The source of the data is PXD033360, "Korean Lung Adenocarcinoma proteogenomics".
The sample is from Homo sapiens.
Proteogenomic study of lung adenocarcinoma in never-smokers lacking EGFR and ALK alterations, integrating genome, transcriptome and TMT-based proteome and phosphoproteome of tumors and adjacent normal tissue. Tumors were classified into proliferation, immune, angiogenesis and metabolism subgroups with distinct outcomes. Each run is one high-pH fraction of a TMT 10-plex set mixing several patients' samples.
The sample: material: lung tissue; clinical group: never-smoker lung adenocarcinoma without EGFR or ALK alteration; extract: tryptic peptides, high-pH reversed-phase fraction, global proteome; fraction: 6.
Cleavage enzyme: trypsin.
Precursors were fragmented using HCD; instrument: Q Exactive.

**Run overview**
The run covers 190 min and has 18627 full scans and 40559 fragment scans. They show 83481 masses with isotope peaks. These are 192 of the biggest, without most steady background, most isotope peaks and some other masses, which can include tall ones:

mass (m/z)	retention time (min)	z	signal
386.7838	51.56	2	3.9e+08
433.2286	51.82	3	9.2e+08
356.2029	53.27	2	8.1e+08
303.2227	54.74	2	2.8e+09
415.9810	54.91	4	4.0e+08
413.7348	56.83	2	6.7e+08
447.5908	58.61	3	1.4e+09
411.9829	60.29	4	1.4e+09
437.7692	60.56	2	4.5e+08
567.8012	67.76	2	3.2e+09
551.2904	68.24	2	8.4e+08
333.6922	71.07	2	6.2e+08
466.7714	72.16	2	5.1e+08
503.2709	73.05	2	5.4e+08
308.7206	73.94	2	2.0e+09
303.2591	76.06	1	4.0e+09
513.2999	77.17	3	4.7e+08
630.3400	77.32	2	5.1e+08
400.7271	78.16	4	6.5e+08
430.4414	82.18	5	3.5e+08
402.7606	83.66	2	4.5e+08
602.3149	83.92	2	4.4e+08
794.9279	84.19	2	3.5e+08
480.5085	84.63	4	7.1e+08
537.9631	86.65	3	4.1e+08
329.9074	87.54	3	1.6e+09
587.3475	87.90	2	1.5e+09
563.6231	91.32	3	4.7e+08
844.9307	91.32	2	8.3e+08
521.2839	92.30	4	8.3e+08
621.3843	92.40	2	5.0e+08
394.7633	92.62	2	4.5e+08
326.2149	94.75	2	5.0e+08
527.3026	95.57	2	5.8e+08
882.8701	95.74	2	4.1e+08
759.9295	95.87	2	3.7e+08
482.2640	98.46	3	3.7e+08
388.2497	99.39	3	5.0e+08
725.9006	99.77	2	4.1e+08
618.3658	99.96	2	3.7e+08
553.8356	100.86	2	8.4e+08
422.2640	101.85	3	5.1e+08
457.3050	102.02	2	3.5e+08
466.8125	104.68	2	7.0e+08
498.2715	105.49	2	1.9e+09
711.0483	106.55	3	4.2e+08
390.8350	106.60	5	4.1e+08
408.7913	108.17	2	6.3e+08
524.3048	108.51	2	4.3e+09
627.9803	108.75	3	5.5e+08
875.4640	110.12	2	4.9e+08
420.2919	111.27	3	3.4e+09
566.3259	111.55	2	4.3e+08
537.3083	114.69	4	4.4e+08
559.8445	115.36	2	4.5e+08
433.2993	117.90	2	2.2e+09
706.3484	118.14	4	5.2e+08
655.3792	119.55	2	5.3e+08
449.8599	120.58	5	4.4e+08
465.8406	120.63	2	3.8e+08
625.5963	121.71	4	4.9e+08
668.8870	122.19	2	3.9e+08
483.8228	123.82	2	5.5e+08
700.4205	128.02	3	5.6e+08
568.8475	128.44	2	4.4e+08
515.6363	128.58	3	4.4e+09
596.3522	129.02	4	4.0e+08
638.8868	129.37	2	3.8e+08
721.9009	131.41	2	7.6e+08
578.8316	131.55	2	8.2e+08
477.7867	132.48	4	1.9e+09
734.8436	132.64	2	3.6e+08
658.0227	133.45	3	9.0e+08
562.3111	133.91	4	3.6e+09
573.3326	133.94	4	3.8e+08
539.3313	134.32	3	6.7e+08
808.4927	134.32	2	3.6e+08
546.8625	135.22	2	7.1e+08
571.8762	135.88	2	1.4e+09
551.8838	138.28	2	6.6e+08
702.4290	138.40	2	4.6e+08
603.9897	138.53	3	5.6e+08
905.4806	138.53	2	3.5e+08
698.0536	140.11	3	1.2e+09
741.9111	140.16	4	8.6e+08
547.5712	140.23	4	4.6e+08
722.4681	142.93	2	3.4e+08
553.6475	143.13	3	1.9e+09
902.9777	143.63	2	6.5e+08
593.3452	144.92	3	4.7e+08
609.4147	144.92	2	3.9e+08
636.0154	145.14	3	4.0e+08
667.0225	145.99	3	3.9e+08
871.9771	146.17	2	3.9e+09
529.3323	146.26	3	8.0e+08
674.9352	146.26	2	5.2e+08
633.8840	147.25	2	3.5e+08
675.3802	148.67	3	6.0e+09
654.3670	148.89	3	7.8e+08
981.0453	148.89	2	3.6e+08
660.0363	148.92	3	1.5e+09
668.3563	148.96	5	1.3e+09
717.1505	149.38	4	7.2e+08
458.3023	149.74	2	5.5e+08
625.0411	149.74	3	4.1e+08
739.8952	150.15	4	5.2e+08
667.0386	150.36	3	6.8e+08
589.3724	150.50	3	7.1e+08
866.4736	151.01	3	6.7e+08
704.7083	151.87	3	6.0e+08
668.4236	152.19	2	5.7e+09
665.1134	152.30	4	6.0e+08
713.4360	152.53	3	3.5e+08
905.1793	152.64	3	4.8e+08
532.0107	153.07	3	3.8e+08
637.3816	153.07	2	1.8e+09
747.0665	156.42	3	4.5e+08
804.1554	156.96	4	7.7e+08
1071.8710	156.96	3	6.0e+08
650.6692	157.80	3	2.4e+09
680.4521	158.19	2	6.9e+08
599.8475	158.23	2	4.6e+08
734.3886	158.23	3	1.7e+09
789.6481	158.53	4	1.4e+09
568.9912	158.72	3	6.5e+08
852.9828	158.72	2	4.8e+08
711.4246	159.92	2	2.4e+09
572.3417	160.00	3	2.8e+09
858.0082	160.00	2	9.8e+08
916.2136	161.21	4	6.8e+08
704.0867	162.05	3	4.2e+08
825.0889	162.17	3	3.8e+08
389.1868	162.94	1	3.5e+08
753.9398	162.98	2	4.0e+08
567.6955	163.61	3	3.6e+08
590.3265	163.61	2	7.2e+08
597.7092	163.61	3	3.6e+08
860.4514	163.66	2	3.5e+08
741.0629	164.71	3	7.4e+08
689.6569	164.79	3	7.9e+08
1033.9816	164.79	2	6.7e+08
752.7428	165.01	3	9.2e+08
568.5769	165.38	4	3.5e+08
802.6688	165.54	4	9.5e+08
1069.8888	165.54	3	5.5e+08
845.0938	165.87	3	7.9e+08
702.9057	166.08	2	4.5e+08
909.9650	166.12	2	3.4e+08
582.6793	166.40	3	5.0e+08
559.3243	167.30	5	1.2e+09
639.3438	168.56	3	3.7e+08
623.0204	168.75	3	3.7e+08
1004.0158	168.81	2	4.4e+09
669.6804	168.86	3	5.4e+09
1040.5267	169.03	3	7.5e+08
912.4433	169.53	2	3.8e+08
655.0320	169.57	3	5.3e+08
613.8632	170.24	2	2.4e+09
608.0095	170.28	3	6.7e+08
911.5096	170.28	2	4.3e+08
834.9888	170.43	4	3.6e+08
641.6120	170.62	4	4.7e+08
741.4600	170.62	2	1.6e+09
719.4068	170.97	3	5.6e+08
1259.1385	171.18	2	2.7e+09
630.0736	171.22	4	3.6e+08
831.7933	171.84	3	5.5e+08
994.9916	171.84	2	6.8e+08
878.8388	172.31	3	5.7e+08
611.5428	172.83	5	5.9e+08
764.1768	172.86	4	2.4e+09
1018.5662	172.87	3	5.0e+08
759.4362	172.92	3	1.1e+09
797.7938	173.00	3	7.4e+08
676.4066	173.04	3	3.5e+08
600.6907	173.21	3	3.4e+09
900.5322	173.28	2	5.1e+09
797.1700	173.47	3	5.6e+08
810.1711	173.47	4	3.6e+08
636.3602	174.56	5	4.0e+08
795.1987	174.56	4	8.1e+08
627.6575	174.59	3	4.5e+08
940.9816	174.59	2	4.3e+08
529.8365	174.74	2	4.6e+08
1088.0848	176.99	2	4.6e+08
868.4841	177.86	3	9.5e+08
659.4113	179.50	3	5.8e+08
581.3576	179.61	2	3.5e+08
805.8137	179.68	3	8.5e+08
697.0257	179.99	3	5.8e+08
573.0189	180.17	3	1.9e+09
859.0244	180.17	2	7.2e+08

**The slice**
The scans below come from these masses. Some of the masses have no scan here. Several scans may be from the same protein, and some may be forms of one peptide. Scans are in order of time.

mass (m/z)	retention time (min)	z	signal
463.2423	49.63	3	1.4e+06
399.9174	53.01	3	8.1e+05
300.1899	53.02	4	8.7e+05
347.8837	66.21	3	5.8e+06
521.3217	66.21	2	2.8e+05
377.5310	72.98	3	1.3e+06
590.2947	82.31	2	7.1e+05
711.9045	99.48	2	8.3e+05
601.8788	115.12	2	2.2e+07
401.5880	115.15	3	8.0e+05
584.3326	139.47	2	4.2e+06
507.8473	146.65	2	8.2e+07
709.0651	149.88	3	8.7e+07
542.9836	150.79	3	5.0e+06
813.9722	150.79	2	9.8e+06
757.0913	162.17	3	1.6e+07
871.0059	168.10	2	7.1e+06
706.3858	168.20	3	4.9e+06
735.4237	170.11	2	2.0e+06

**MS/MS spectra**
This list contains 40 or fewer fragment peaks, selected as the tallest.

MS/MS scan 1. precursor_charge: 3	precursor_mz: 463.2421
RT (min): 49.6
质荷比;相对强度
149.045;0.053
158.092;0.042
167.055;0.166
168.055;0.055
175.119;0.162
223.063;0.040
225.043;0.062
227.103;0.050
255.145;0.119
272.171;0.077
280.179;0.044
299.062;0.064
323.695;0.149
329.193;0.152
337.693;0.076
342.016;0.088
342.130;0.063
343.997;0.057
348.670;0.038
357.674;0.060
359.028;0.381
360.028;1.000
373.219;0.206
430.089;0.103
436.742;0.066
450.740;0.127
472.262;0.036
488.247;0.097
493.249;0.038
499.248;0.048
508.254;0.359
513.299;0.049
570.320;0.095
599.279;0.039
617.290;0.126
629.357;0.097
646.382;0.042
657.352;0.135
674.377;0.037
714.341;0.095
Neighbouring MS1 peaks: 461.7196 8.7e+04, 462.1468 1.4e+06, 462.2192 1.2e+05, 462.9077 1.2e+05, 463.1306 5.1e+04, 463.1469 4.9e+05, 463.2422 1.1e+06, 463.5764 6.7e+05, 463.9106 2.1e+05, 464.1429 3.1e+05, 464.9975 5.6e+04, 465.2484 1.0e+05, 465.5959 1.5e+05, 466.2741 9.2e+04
Matched peaks: y1-NH3 158.09; y1 175.12; int PE 227.10; y2-NH3 255.15; y2 272.17; b5^2 337.69; int PED 342.13; y6-H2O^2 348.67; y6^2 357.67; y3 373.22; b7^2 450.74; y4 488.25; b8-H2O^2 499.25; b8^2 508.25; b3-NH3 513.30; b4-NH3 570.32; y5-H2O 599.28; y5 617.29; a5 646.38; b5-NH3 657.35; b5 674.38; y6 714.34
Assignment: [TMT6plex]-RGSGSPEDTPR (99%)

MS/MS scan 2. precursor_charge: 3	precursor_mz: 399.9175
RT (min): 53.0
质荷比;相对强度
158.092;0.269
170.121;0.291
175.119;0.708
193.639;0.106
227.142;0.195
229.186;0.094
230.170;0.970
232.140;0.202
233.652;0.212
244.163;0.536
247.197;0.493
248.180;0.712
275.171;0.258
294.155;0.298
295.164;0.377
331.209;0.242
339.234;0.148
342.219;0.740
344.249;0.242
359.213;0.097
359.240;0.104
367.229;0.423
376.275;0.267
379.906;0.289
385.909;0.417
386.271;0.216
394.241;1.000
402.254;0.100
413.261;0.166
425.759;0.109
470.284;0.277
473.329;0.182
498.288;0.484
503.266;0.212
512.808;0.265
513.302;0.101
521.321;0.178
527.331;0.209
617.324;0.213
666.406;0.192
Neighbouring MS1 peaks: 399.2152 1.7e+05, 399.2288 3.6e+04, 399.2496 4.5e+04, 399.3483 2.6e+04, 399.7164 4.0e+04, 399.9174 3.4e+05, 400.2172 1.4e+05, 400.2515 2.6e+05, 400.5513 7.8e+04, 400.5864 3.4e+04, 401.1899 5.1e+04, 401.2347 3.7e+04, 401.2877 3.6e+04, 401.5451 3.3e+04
Matched peaks: y1-NH3 158.09; y1 175.12; b1^2 193.64; tag ion 230.17; y2 232.14; y3 331.21; y6^2 342.22; b1 386.27; precursor-NH3^3 394.24; b5-NH3^2 425.76; y4-NH3 470.28; b2-NH3 498.29; y6-NH3 666.41
Assignment: [TMT6plex]-REPVRVGR (99%)

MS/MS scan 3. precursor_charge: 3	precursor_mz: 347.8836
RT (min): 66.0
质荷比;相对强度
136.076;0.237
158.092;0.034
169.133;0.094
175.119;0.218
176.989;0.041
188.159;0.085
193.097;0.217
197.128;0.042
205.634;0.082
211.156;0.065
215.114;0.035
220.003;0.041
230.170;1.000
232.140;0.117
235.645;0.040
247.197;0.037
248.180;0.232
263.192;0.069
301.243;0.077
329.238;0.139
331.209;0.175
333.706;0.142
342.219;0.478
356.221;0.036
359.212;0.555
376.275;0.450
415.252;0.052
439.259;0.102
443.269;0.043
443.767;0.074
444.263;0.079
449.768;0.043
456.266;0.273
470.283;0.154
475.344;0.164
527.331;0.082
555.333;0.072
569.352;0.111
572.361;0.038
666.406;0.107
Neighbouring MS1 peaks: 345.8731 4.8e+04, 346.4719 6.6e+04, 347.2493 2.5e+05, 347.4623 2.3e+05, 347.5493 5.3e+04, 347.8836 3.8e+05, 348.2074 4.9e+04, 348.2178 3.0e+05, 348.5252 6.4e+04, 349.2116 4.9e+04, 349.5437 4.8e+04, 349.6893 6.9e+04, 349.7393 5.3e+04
Relative to scan 2, this peptide measures about 156.10 Da lighter. The peaks in common include scan 2's y1, y2, y3 and y6^2.
Matched peaks: y1-NH3 158.09; int PV-CO 169.13; y1 175.12; int PV 197.13; y2-NH3 215.11; tag ion 230.17; y2 232.14; y4-NH3^2 235.65; y3 331.21; y6-NH3^2 333.71; y6^2 342.22; b4^2 356.22; b1 359.21; b2 456.27; y4-NH3 470.28; b3 555.33; y5-NH3 569.35; y6-NH3 666.41
Assignment: [TMT6plex]-EPVRVGR (99%)

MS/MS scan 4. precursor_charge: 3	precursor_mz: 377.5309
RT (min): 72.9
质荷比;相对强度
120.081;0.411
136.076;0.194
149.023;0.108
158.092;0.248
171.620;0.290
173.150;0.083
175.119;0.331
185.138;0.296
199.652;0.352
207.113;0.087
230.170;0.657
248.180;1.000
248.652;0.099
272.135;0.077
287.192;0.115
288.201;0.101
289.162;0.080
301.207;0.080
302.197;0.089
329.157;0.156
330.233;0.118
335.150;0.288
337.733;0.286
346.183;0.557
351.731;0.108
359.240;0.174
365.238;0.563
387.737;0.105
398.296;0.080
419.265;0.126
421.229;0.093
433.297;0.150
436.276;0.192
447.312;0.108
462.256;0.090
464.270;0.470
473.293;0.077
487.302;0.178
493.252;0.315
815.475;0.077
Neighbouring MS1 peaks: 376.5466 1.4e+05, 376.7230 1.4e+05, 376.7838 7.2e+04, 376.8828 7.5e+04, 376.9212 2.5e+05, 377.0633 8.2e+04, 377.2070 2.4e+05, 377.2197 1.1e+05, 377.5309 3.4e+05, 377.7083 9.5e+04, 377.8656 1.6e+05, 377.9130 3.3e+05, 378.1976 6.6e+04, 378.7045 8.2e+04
Matched peaks: immonium F 120.08; immonium Y 136.08; y1-NH3 158.09; y1 175.12; tag ion 230.17; y3-NH3 272.14; y3 289.16; b1 301.21; y4-NH3 329.16; y4 346.18; a2 436.28; b2 464.27; y5 493.25
Assignment: [TMT6plex]-AYSSFGGGR (99%)

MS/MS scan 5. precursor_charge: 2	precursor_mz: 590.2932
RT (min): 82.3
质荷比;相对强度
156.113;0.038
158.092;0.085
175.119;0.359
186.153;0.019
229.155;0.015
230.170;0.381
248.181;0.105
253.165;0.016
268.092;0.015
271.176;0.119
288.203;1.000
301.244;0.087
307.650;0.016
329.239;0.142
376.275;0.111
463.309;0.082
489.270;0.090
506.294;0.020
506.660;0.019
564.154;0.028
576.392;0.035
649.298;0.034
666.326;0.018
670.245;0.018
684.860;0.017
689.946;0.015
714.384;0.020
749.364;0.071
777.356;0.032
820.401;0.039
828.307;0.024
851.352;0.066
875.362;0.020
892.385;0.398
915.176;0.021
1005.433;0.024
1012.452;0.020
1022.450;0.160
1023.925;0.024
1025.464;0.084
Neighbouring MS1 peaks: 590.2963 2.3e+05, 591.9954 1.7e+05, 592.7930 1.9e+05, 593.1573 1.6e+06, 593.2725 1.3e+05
Matched peaks: y1-NH3 158.09; y1 175.12; tag ion 230.17; y2-NH3 271.18; y2 288.20; a1 301.24; b1 329.24; b2 489.27; int C[Carbamidomethyl]C[Carbamidomethyl]QD 564.15; b3 649.30; a4 749.36; b4 777.36; y6 851.35; b5-NH3 875.36; b5 892.39
Assignment: [TMT6plex]-VC[Carbamidomethyl]C[Carbamidomethyl]QDIR (99%)

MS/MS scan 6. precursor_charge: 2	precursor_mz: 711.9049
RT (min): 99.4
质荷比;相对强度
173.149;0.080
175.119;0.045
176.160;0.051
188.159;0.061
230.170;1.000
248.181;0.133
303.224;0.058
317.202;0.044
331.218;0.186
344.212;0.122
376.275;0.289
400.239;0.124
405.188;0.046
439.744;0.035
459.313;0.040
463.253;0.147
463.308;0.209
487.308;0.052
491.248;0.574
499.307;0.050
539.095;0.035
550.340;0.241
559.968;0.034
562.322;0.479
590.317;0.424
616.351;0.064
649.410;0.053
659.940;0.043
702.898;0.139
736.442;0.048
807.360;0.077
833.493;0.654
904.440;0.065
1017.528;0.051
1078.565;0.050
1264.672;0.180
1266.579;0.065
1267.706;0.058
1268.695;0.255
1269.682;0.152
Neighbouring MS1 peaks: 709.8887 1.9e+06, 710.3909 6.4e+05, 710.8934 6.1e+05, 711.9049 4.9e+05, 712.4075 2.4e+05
Matched peaks: tag ion 230.17; a1 303.22; b1 331.22; y1 376.28; a2 463.25; y2 463.31; b2 491.25; y3 550.34; a3 562.32; b3 590.32; y4 649.41; precursor-H2O^2 702.90; y5 736.44; y6 833.49
Assignment: [TMT6plex]-TC[Carbamidomethyl]VPSVSSK[TMT6plex] (99%)

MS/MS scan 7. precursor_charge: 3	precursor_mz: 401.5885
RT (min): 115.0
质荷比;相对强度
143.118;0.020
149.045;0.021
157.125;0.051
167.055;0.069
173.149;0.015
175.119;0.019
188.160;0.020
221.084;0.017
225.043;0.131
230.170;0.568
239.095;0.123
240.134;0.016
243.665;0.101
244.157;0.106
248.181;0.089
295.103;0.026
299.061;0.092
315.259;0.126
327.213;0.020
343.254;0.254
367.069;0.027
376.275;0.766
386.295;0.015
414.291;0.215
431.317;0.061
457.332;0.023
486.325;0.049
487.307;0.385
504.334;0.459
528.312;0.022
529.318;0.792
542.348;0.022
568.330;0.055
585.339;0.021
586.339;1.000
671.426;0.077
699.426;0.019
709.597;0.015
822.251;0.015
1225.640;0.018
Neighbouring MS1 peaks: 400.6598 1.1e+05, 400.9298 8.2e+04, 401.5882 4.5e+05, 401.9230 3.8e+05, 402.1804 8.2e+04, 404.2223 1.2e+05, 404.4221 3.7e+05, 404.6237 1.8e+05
Matched peaks: tag ion 230.17; y2-NH3^2 244.16; a1 315.26; b1 343.25; y1 376.28; a2 386.30; b2 414.29; y2-H2O 486.33; y2-NH3 487.31; y2 504.33; b3 529.32; b4-H2O 568.33; b4 586.34; a5 671.43; b5 699.43
Assignment: [TMT6plex]-LADGLQK[TMT6plex] (99%)

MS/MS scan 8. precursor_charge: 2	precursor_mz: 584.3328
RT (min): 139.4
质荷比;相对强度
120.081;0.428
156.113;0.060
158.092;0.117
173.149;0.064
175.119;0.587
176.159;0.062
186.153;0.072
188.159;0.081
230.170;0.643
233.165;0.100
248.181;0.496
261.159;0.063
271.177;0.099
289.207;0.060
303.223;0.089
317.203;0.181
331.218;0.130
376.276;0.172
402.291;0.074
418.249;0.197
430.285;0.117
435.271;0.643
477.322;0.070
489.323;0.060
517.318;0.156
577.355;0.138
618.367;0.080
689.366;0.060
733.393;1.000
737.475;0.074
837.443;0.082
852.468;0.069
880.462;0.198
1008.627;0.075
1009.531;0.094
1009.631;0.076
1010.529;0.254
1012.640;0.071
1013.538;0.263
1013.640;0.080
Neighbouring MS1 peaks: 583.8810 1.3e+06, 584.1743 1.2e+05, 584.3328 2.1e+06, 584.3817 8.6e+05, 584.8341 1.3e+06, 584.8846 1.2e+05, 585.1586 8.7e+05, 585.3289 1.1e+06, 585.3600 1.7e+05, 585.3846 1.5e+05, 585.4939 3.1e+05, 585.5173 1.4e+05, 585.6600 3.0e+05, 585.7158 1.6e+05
Matched peaks: immonium F 120.08; y1-NH3 158.09; y1 175.12; tag ion 230.17; int FL-CO 233.17; int FL 261.16; y2-NH3 271.18; a1 303.22; b1 331.22; b2 418.25; y3 435.27; a3 489.32; b3 517.32; b4 618.37; b5 733.39; y7 837.44; a6 852.47; b6 880.46
Assignment: [TMT6plex]-TSVTDFLR (99%)

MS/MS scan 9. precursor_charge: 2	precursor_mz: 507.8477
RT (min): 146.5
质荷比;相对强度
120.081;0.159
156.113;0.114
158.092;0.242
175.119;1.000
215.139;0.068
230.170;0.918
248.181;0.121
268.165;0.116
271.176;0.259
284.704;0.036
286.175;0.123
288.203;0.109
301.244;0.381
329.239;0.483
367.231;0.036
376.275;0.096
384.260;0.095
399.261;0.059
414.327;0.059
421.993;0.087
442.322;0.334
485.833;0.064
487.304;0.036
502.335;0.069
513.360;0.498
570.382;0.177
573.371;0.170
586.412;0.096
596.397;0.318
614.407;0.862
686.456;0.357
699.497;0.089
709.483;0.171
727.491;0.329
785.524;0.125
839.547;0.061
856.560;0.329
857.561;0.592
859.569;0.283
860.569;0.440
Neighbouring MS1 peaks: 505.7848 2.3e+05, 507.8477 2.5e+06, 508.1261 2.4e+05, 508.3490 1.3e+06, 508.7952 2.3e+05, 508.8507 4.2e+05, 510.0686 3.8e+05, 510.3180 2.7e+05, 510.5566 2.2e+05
Matched peaks: y1-NH3 158.09; y1 175.12; int TL 215.14; tag ion 230.17; int IAT-H2O 268.17; y2-NH3 271.18; int IAT 286.18; y2 288.20; a1 301.24; b1 329.24; y3-NH3 384.26; int IATL 399.26; a2 414.33; b2 442.32; y4 502.34; b3 513.36; y5 573.37; a4 586.41; b4-H2O 596.40; b4 614.41; y6 686.46; a5 699.50; b5-H2O 709.48; b5 727.49
Assignment: [TMT6plex]-VIATLLR (90%) or [TMT6plex]-VLATILR (5%)

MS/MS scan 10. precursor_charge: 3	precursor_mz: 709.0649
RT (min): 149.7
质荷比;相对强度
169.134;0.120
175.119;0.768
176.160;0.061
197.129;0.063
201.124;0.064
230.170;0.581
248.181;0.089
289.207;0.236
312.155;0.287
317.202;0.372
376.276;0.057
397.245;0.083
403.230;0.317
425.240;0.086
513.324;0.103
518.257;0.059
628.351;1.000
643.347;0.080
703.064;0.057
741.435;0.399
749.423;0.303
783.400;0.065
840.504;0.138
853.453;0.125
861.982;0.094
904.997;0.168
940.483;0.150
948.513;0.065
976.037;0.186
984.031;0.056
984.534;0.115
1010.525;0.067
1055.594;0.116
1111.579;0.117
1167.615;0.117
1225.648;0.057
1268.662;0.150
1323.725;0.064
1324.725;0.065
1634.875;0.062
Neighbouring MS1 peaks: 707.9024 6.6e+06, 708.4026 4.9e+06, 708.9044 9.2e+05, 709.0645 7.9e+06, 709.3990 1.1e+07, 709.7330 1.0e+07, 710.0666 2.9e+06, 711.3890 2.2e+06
Matched peaks: int PV-CO 169.13; y1 175.12; int PV 197.13; int VT 201.12; tag ion 230.17; a1 289.21; int PVD 312.16; b1 317.20; int ISPV 397.25; y3 403.23; int PVDI 425.24; b3 513.32; y4 518.26; b4 628.35; y12^2 643.35; precursor-H2O^3 703.06; b5 741.44; y14^2 749.42; b6 840.50; y7-NH3 853.45; b15^2 861.98; y17^2 905.00; y8-NH3 940.48; b17^2 976.04; b9 1055.59; y11-NH3 1167.62; y12-NH3 1268.66
Assignment: [TMT6plex]-SPVDIVTGGISPVRDLDR (99%)

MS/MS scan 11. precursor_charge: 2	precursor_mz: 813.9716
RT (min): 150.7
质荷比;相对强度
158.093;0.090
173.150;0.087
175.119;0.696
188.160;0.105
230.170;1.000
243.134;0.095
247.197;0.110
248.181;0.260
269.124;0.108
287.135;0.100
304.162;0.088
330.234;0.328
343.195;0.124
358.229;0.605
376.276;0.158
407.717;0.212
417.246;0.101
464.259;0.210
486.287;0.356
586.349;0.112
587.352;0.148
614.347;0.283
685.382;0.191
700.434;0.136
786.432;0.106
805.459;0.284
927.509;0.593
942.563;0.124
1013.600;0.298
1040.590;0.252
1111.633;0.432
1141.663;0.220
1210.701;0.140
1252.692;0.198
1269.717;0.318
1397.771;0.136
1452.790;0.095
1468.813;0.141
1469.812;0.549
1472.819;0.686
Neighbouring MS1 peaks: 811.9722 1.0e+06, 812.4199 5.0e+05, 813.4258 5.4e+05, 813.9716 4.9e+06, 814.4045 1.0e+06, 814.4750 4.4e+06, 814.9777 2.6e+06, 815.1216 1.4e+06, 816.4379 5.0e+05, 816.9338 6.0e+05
Matched peaks: y1-NH3 158.09; y1 175.12; tag ion 230.17; int EL 243.13; y2-NH3 287.14; y2 304.16; a1 330.23; b1 358.23; y3 417.25; b2 486.29; a3 586.35; y5 587.35; b3 614.35; b4 685.38; y6 700.43; precursor-NH3^2 805.46; b6 927.51; y8 942.56; y9 1013.60; b7 1040.59; b8 1111.63; y10 1141.66; b9 1210.70; y11-NH3 1252.69; y11 1269.72
Assignment: [TMT6plex]-QQQAELLAVIER (99%)

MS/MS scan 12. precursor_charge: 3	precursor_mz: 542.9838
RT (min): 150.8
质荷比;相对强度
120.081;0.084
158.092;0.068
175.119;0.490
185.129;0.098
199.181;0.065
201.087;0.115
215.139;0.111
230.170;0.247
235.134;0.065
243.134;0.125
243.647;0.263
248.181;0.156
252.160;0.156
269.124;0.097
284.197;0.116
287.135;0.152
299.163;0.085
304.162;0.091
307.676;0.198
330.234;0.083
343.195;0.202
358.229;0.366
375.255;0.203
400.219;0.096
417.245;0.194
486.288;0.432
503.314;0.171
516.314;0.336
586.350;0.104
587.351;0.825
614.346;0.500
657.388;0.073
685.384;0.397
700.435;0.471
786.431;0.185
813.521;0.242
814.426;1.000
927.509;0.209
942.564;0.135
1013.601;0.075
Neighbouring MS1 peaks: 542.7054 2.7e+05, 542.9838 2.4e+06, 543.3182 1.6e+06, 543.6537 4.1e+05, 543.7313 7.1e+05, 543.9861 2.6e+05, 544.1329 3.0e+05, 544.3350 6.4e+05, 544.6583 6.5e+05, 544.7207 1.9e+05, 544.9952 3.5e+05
The same neutral mass as scan 11, in a different charge state and at about the same time. The peaks in common include that scan's b6, y1, y2, y3, y5, y6, y8 and y9.
Matched peaks: y1-NH3 158.09; y1 175.12; int LA 185.13; int AE 201.09; int EL-CO 215.14; tag ion 230.17; int EL 243.13; int LAV 284.20; y2-NH3 287.14; y2 304.16; a1 330.23; b1 358.23; y3-NH3 400.22; y3 417.25; b2 486.29; y4 516.31; a3 586.35; y5 587.35; b3 614.35; a4 657.39; b4 685.38; y6 700.44; a5 786.43; y7 813.52; b5 814.43; b6 927.51; y8 942.56; y9 1013.60
Assignment: [TMT6plex]-QQQAELLAVIER (99%)

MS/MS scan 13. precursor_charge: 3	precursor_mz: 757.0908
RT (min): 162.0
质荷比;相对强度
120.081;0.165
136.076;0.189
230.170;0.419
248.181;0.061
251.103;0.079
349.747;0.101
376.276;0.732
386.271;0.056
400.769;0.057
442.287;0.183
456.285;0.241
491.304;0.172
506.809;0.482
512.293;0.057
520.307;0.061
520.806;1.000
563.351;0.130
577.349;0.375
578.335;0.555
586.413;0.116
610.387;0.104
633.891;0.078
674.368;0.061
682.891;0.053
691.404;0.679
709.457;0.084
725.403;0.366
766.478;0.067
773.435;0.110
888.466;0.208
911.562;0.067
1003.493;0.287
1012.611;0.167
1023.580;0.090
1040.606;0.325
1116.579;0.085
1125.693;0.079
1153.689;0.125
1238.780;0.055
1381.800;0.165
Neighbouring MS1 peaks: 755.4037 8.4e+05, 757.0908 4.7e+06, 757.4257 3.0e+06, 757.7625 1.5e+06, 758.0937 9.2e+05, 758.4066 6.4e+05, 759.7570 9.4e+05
Matched peaks: immonium F 120.08; immonium Y 136.08; tag ion 230.17; y1 376.28; b1 386.27; b6^2 456.29; y2 491.30; b7-NH3^2 512.29; b7^2 520.81; b8^2 577.35; y3 578.34; b3-NH3 610.39; b9^2 633.89; b10-NH3^2 682.89; b10^2 691.40; b4-NH3 709.46; y4 725.40; b5-NH3 766.48; y5 888.47; b6 911.56; y6 1003.49; a7 1012.61; b7-NH3 1023.58; b7 1040.61; y7 1116.58; a8 1125.69; b8 1153.69; b10 1381.80
Assignment: [TMT6plex]-RLQVGQELIDYFSDK[TMT6plex] (99%)

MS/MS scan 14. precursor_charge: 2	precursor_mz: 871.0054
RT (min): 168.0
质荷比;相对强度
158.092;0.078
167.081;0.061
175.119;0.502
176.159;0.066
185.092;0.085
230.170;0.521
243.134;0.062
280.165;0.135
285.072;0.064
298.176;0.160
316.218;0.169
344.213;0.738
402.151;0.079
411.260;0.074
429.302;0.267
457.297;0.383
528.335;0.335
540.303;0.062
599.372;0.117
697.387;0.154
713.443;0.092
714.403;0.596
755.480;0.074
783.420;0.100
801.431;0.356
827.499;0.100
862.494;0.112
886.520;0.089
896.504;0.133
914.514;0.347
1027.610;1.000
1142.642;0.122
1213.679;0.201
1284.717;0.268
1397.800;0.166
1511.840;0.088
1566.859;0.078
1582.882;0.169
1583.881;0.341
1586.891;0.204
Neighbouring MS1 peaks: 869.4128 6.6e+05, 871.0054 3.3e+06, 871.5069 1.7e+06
Matched peaks: y1-NH3 158.09; int PS-H2O 167.08; y1 175.12; int PS 185.09; tag ion 230.17; int LE 243.13; int LPS-H2O 280.17; int LPS 298.18; a1 316.22; b1 344.21; int SLLP 411.26; a2 429.30; b2 457.30; b3 528.34; int PSLLE 540.30; b4 599.37; y6-NH3 697.39; b5 714.40; b6-H2O 783.42; b6 801.43; y7 827.50; precursor-NH3^2 862.49; a7 886.52; b7-H2O 896.50; b7 914.51; y10 1142.64; y11 1213.68; y12 1284.72; y13 1397.80
Assignment: [TMT6plex]-NLAADSLLPSLLER (99%)

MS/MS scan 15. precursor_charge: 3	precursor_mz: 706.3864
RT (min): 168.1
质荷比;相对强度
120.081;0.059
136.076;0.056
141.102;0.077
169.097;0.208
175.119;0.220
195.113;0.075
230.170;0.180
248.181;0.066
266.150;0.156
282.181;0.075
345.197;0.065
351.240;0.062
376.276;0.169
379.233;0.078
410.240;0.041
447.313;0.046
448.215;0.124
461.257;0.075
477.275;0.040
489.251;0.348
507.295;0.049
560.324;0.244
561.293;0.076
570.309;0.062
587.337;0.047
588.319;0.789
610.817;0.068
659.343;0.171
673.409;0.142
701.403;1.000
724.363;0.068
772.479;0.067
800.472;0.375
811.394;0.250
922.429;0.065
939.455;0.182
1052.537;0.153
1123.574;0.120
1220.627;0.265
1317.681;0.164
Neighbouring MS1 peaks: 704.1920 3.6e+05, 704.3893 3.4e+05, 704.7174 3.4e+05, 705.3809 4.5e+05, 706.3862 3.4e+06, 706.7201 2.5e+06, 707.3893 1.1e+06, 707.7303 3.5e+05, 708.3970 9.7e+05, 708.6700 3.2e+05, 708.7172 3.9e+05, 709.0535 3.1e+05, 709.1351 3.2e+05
Matched peaks: immonium Y 136.08; int PA-CO 141.10; int PA 169.10; y1 175.12; int PP 195.11; tag ion 230.17; int PPA 266.15; int PAL 282.18; b1 345.20; int PPAL 379.23; int PALQ 410.24; y4 448.22; a3 461.26; b3 489.25; int PPALQ 507.30; a4 560.32; y5 561.29; b4-H2O 570.31; b4 588.32; y11^2 610.82; y12^2 659.34; a5 673.41; b5 701.40; y6 724.36; a6 772.48; b6 800.47; y7 811.39; y8-NH3 922.43; y8 939.46; y9 1052.54; y10 1123.57; y11 1220.63; y12 1317.68
Assignment: [TMT6plex]-DGSVLVPPALQSYLGTDR (99%)

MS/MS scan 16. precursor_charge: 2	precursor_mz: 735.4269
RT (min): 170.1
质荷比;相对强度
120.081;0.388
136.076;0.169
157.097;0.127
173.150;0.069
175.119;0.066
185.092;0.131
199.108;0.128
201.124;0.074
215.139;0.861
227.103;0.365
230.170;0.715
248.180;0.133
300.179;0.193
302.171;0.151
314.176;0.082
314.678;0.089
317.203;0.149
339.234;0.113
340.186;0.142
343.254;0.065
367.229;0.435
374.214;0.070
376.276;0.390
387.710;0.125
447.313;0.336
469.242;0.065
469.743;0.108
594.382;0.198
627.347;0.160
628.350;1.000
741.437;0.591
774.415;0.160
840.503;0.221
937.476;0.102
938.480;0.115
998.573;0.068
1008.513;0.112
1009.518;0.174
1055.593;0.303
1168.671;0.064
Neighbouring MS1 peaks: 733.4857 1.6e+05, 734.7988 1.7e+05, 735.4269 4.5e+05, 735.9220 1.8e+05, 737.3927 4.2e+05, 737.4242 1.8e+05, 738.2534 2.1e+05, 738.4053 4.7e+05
Compared with scan 10, the neutral mass is about 655.33 Da lighter. The peaks in common include scan 10's b1, b4, b5, b6 and b9.
Matched peaks: y2 215.14; tag ion 230.17; y3 302.17; b1 317.20; b4 628.35; b5 741.44; b6 840.50; b8 998.57; b9 1055.59; b10 1168.67
Assignment: [TMT6plex]-SPVDIVTGGISPV (99%)

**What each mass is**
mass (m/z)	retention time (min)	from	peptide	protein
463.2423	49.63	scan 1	[TMT6plex]-RGSGSPEDTPR	DOCK6
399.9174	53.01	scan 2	[TMT6plex]-REPVRVGR	ACOT2
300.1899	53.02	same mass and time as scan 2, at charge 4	[TMT6plex]-REPVRVGR	ACOT2
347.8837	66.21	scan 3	[TMT6plex]-EPVRVGR	ACOT2
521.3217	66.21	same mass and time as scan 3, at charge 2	[TMT6plex]-EPVRVGR	ACOT2
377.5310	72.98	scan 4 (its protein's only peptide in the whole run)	[TMT6plex]-AYSSFGGGR	EIF4H (rests on one peptide)
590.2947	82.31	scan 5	[TMT6plex]-VC[Carbamidomethyl]C[Carbamidomethyl]QDIR	FTSJ3
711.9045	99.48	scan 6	[TMT6plex]-TC[Carbamidomethyl]VPSVSSK[TMT6plex]	JUP
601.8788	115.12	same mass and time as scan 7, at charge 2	[TMT6plex]-LADGLQK[TMT6plex]	JUP
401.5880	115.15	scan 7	[TMT6plex]-LADGLQK[TMT6plex]	JUP
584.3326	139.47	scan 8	[TMT6plex]-TSVTDFLR	FTSJ3
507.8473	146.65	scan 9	[TMT6plex]-VIATLLR	LRBA (or a close relative)
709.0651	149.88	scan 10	[TMT6plex]-SPVDIVTGGISPVRDLDR	LRBA
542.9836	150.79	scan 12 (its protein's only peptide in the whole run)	[TMT6plex]-QQQAELLAVIER	GIMAP5 (rests on one peptide)
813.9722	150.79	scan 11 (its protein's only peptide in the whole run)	[TMT6plex]-QQQAELLAVIER	GIMAP5 (rests on one peptide)
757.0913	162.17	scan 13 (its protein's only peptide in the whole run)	[TMT6plex]-RLQVGQELIDYFSDK[TMT6plex]	CLASP1 (rests on one peptide)
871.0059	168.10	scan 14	[TMT6plex]-NLAADSLLPSLLER	DOCK6
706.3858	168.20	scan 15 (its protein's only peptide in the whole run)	[TMT6plex]-DGSVLVPPALQSYLGTDR	SARS2 (rests on one peptide)
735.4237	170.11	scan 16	[TMT6plex]-SPVDIVTGGISPV	LRBA

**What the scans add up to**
- Scans 1 and 14: 2 peptides of Dedicator of cytokinesis protein 6 (DOCK6, Q96HP0). These scans cover residues 174-184 and 196-209 of its 2047 residues.
- Scans 2 and 3: 2 peptides of Acyl-coenzyme A thioesterase 2, mitochondrial (ACOT2, P49753). These scans cover residues 198-205 of its 483 residues.
- Scans 5 and 8: 2 peptides of pre-rRNA 2'-O-ribose RNA methyltransferase FTSJ3 (FTSJ3, Q8IY81). These scans cover residues 252-259 and 292-298 of its 847 residues.
- Scans 6 and 7: 2 peptides of Junction plakoglobin (JUP, P14923). These scans cover residues 32-40 and 266-272 of its 745 residues.
- Scans 9, 10 and 16: 3 peptides of Lipopolysaccharide-responsive and beige-like anchor protein (LRBA, P50851). These scans cover residues 821-827 and 1488-1505 of its 2863 residues. 1 of the peptides could also come from a close relative.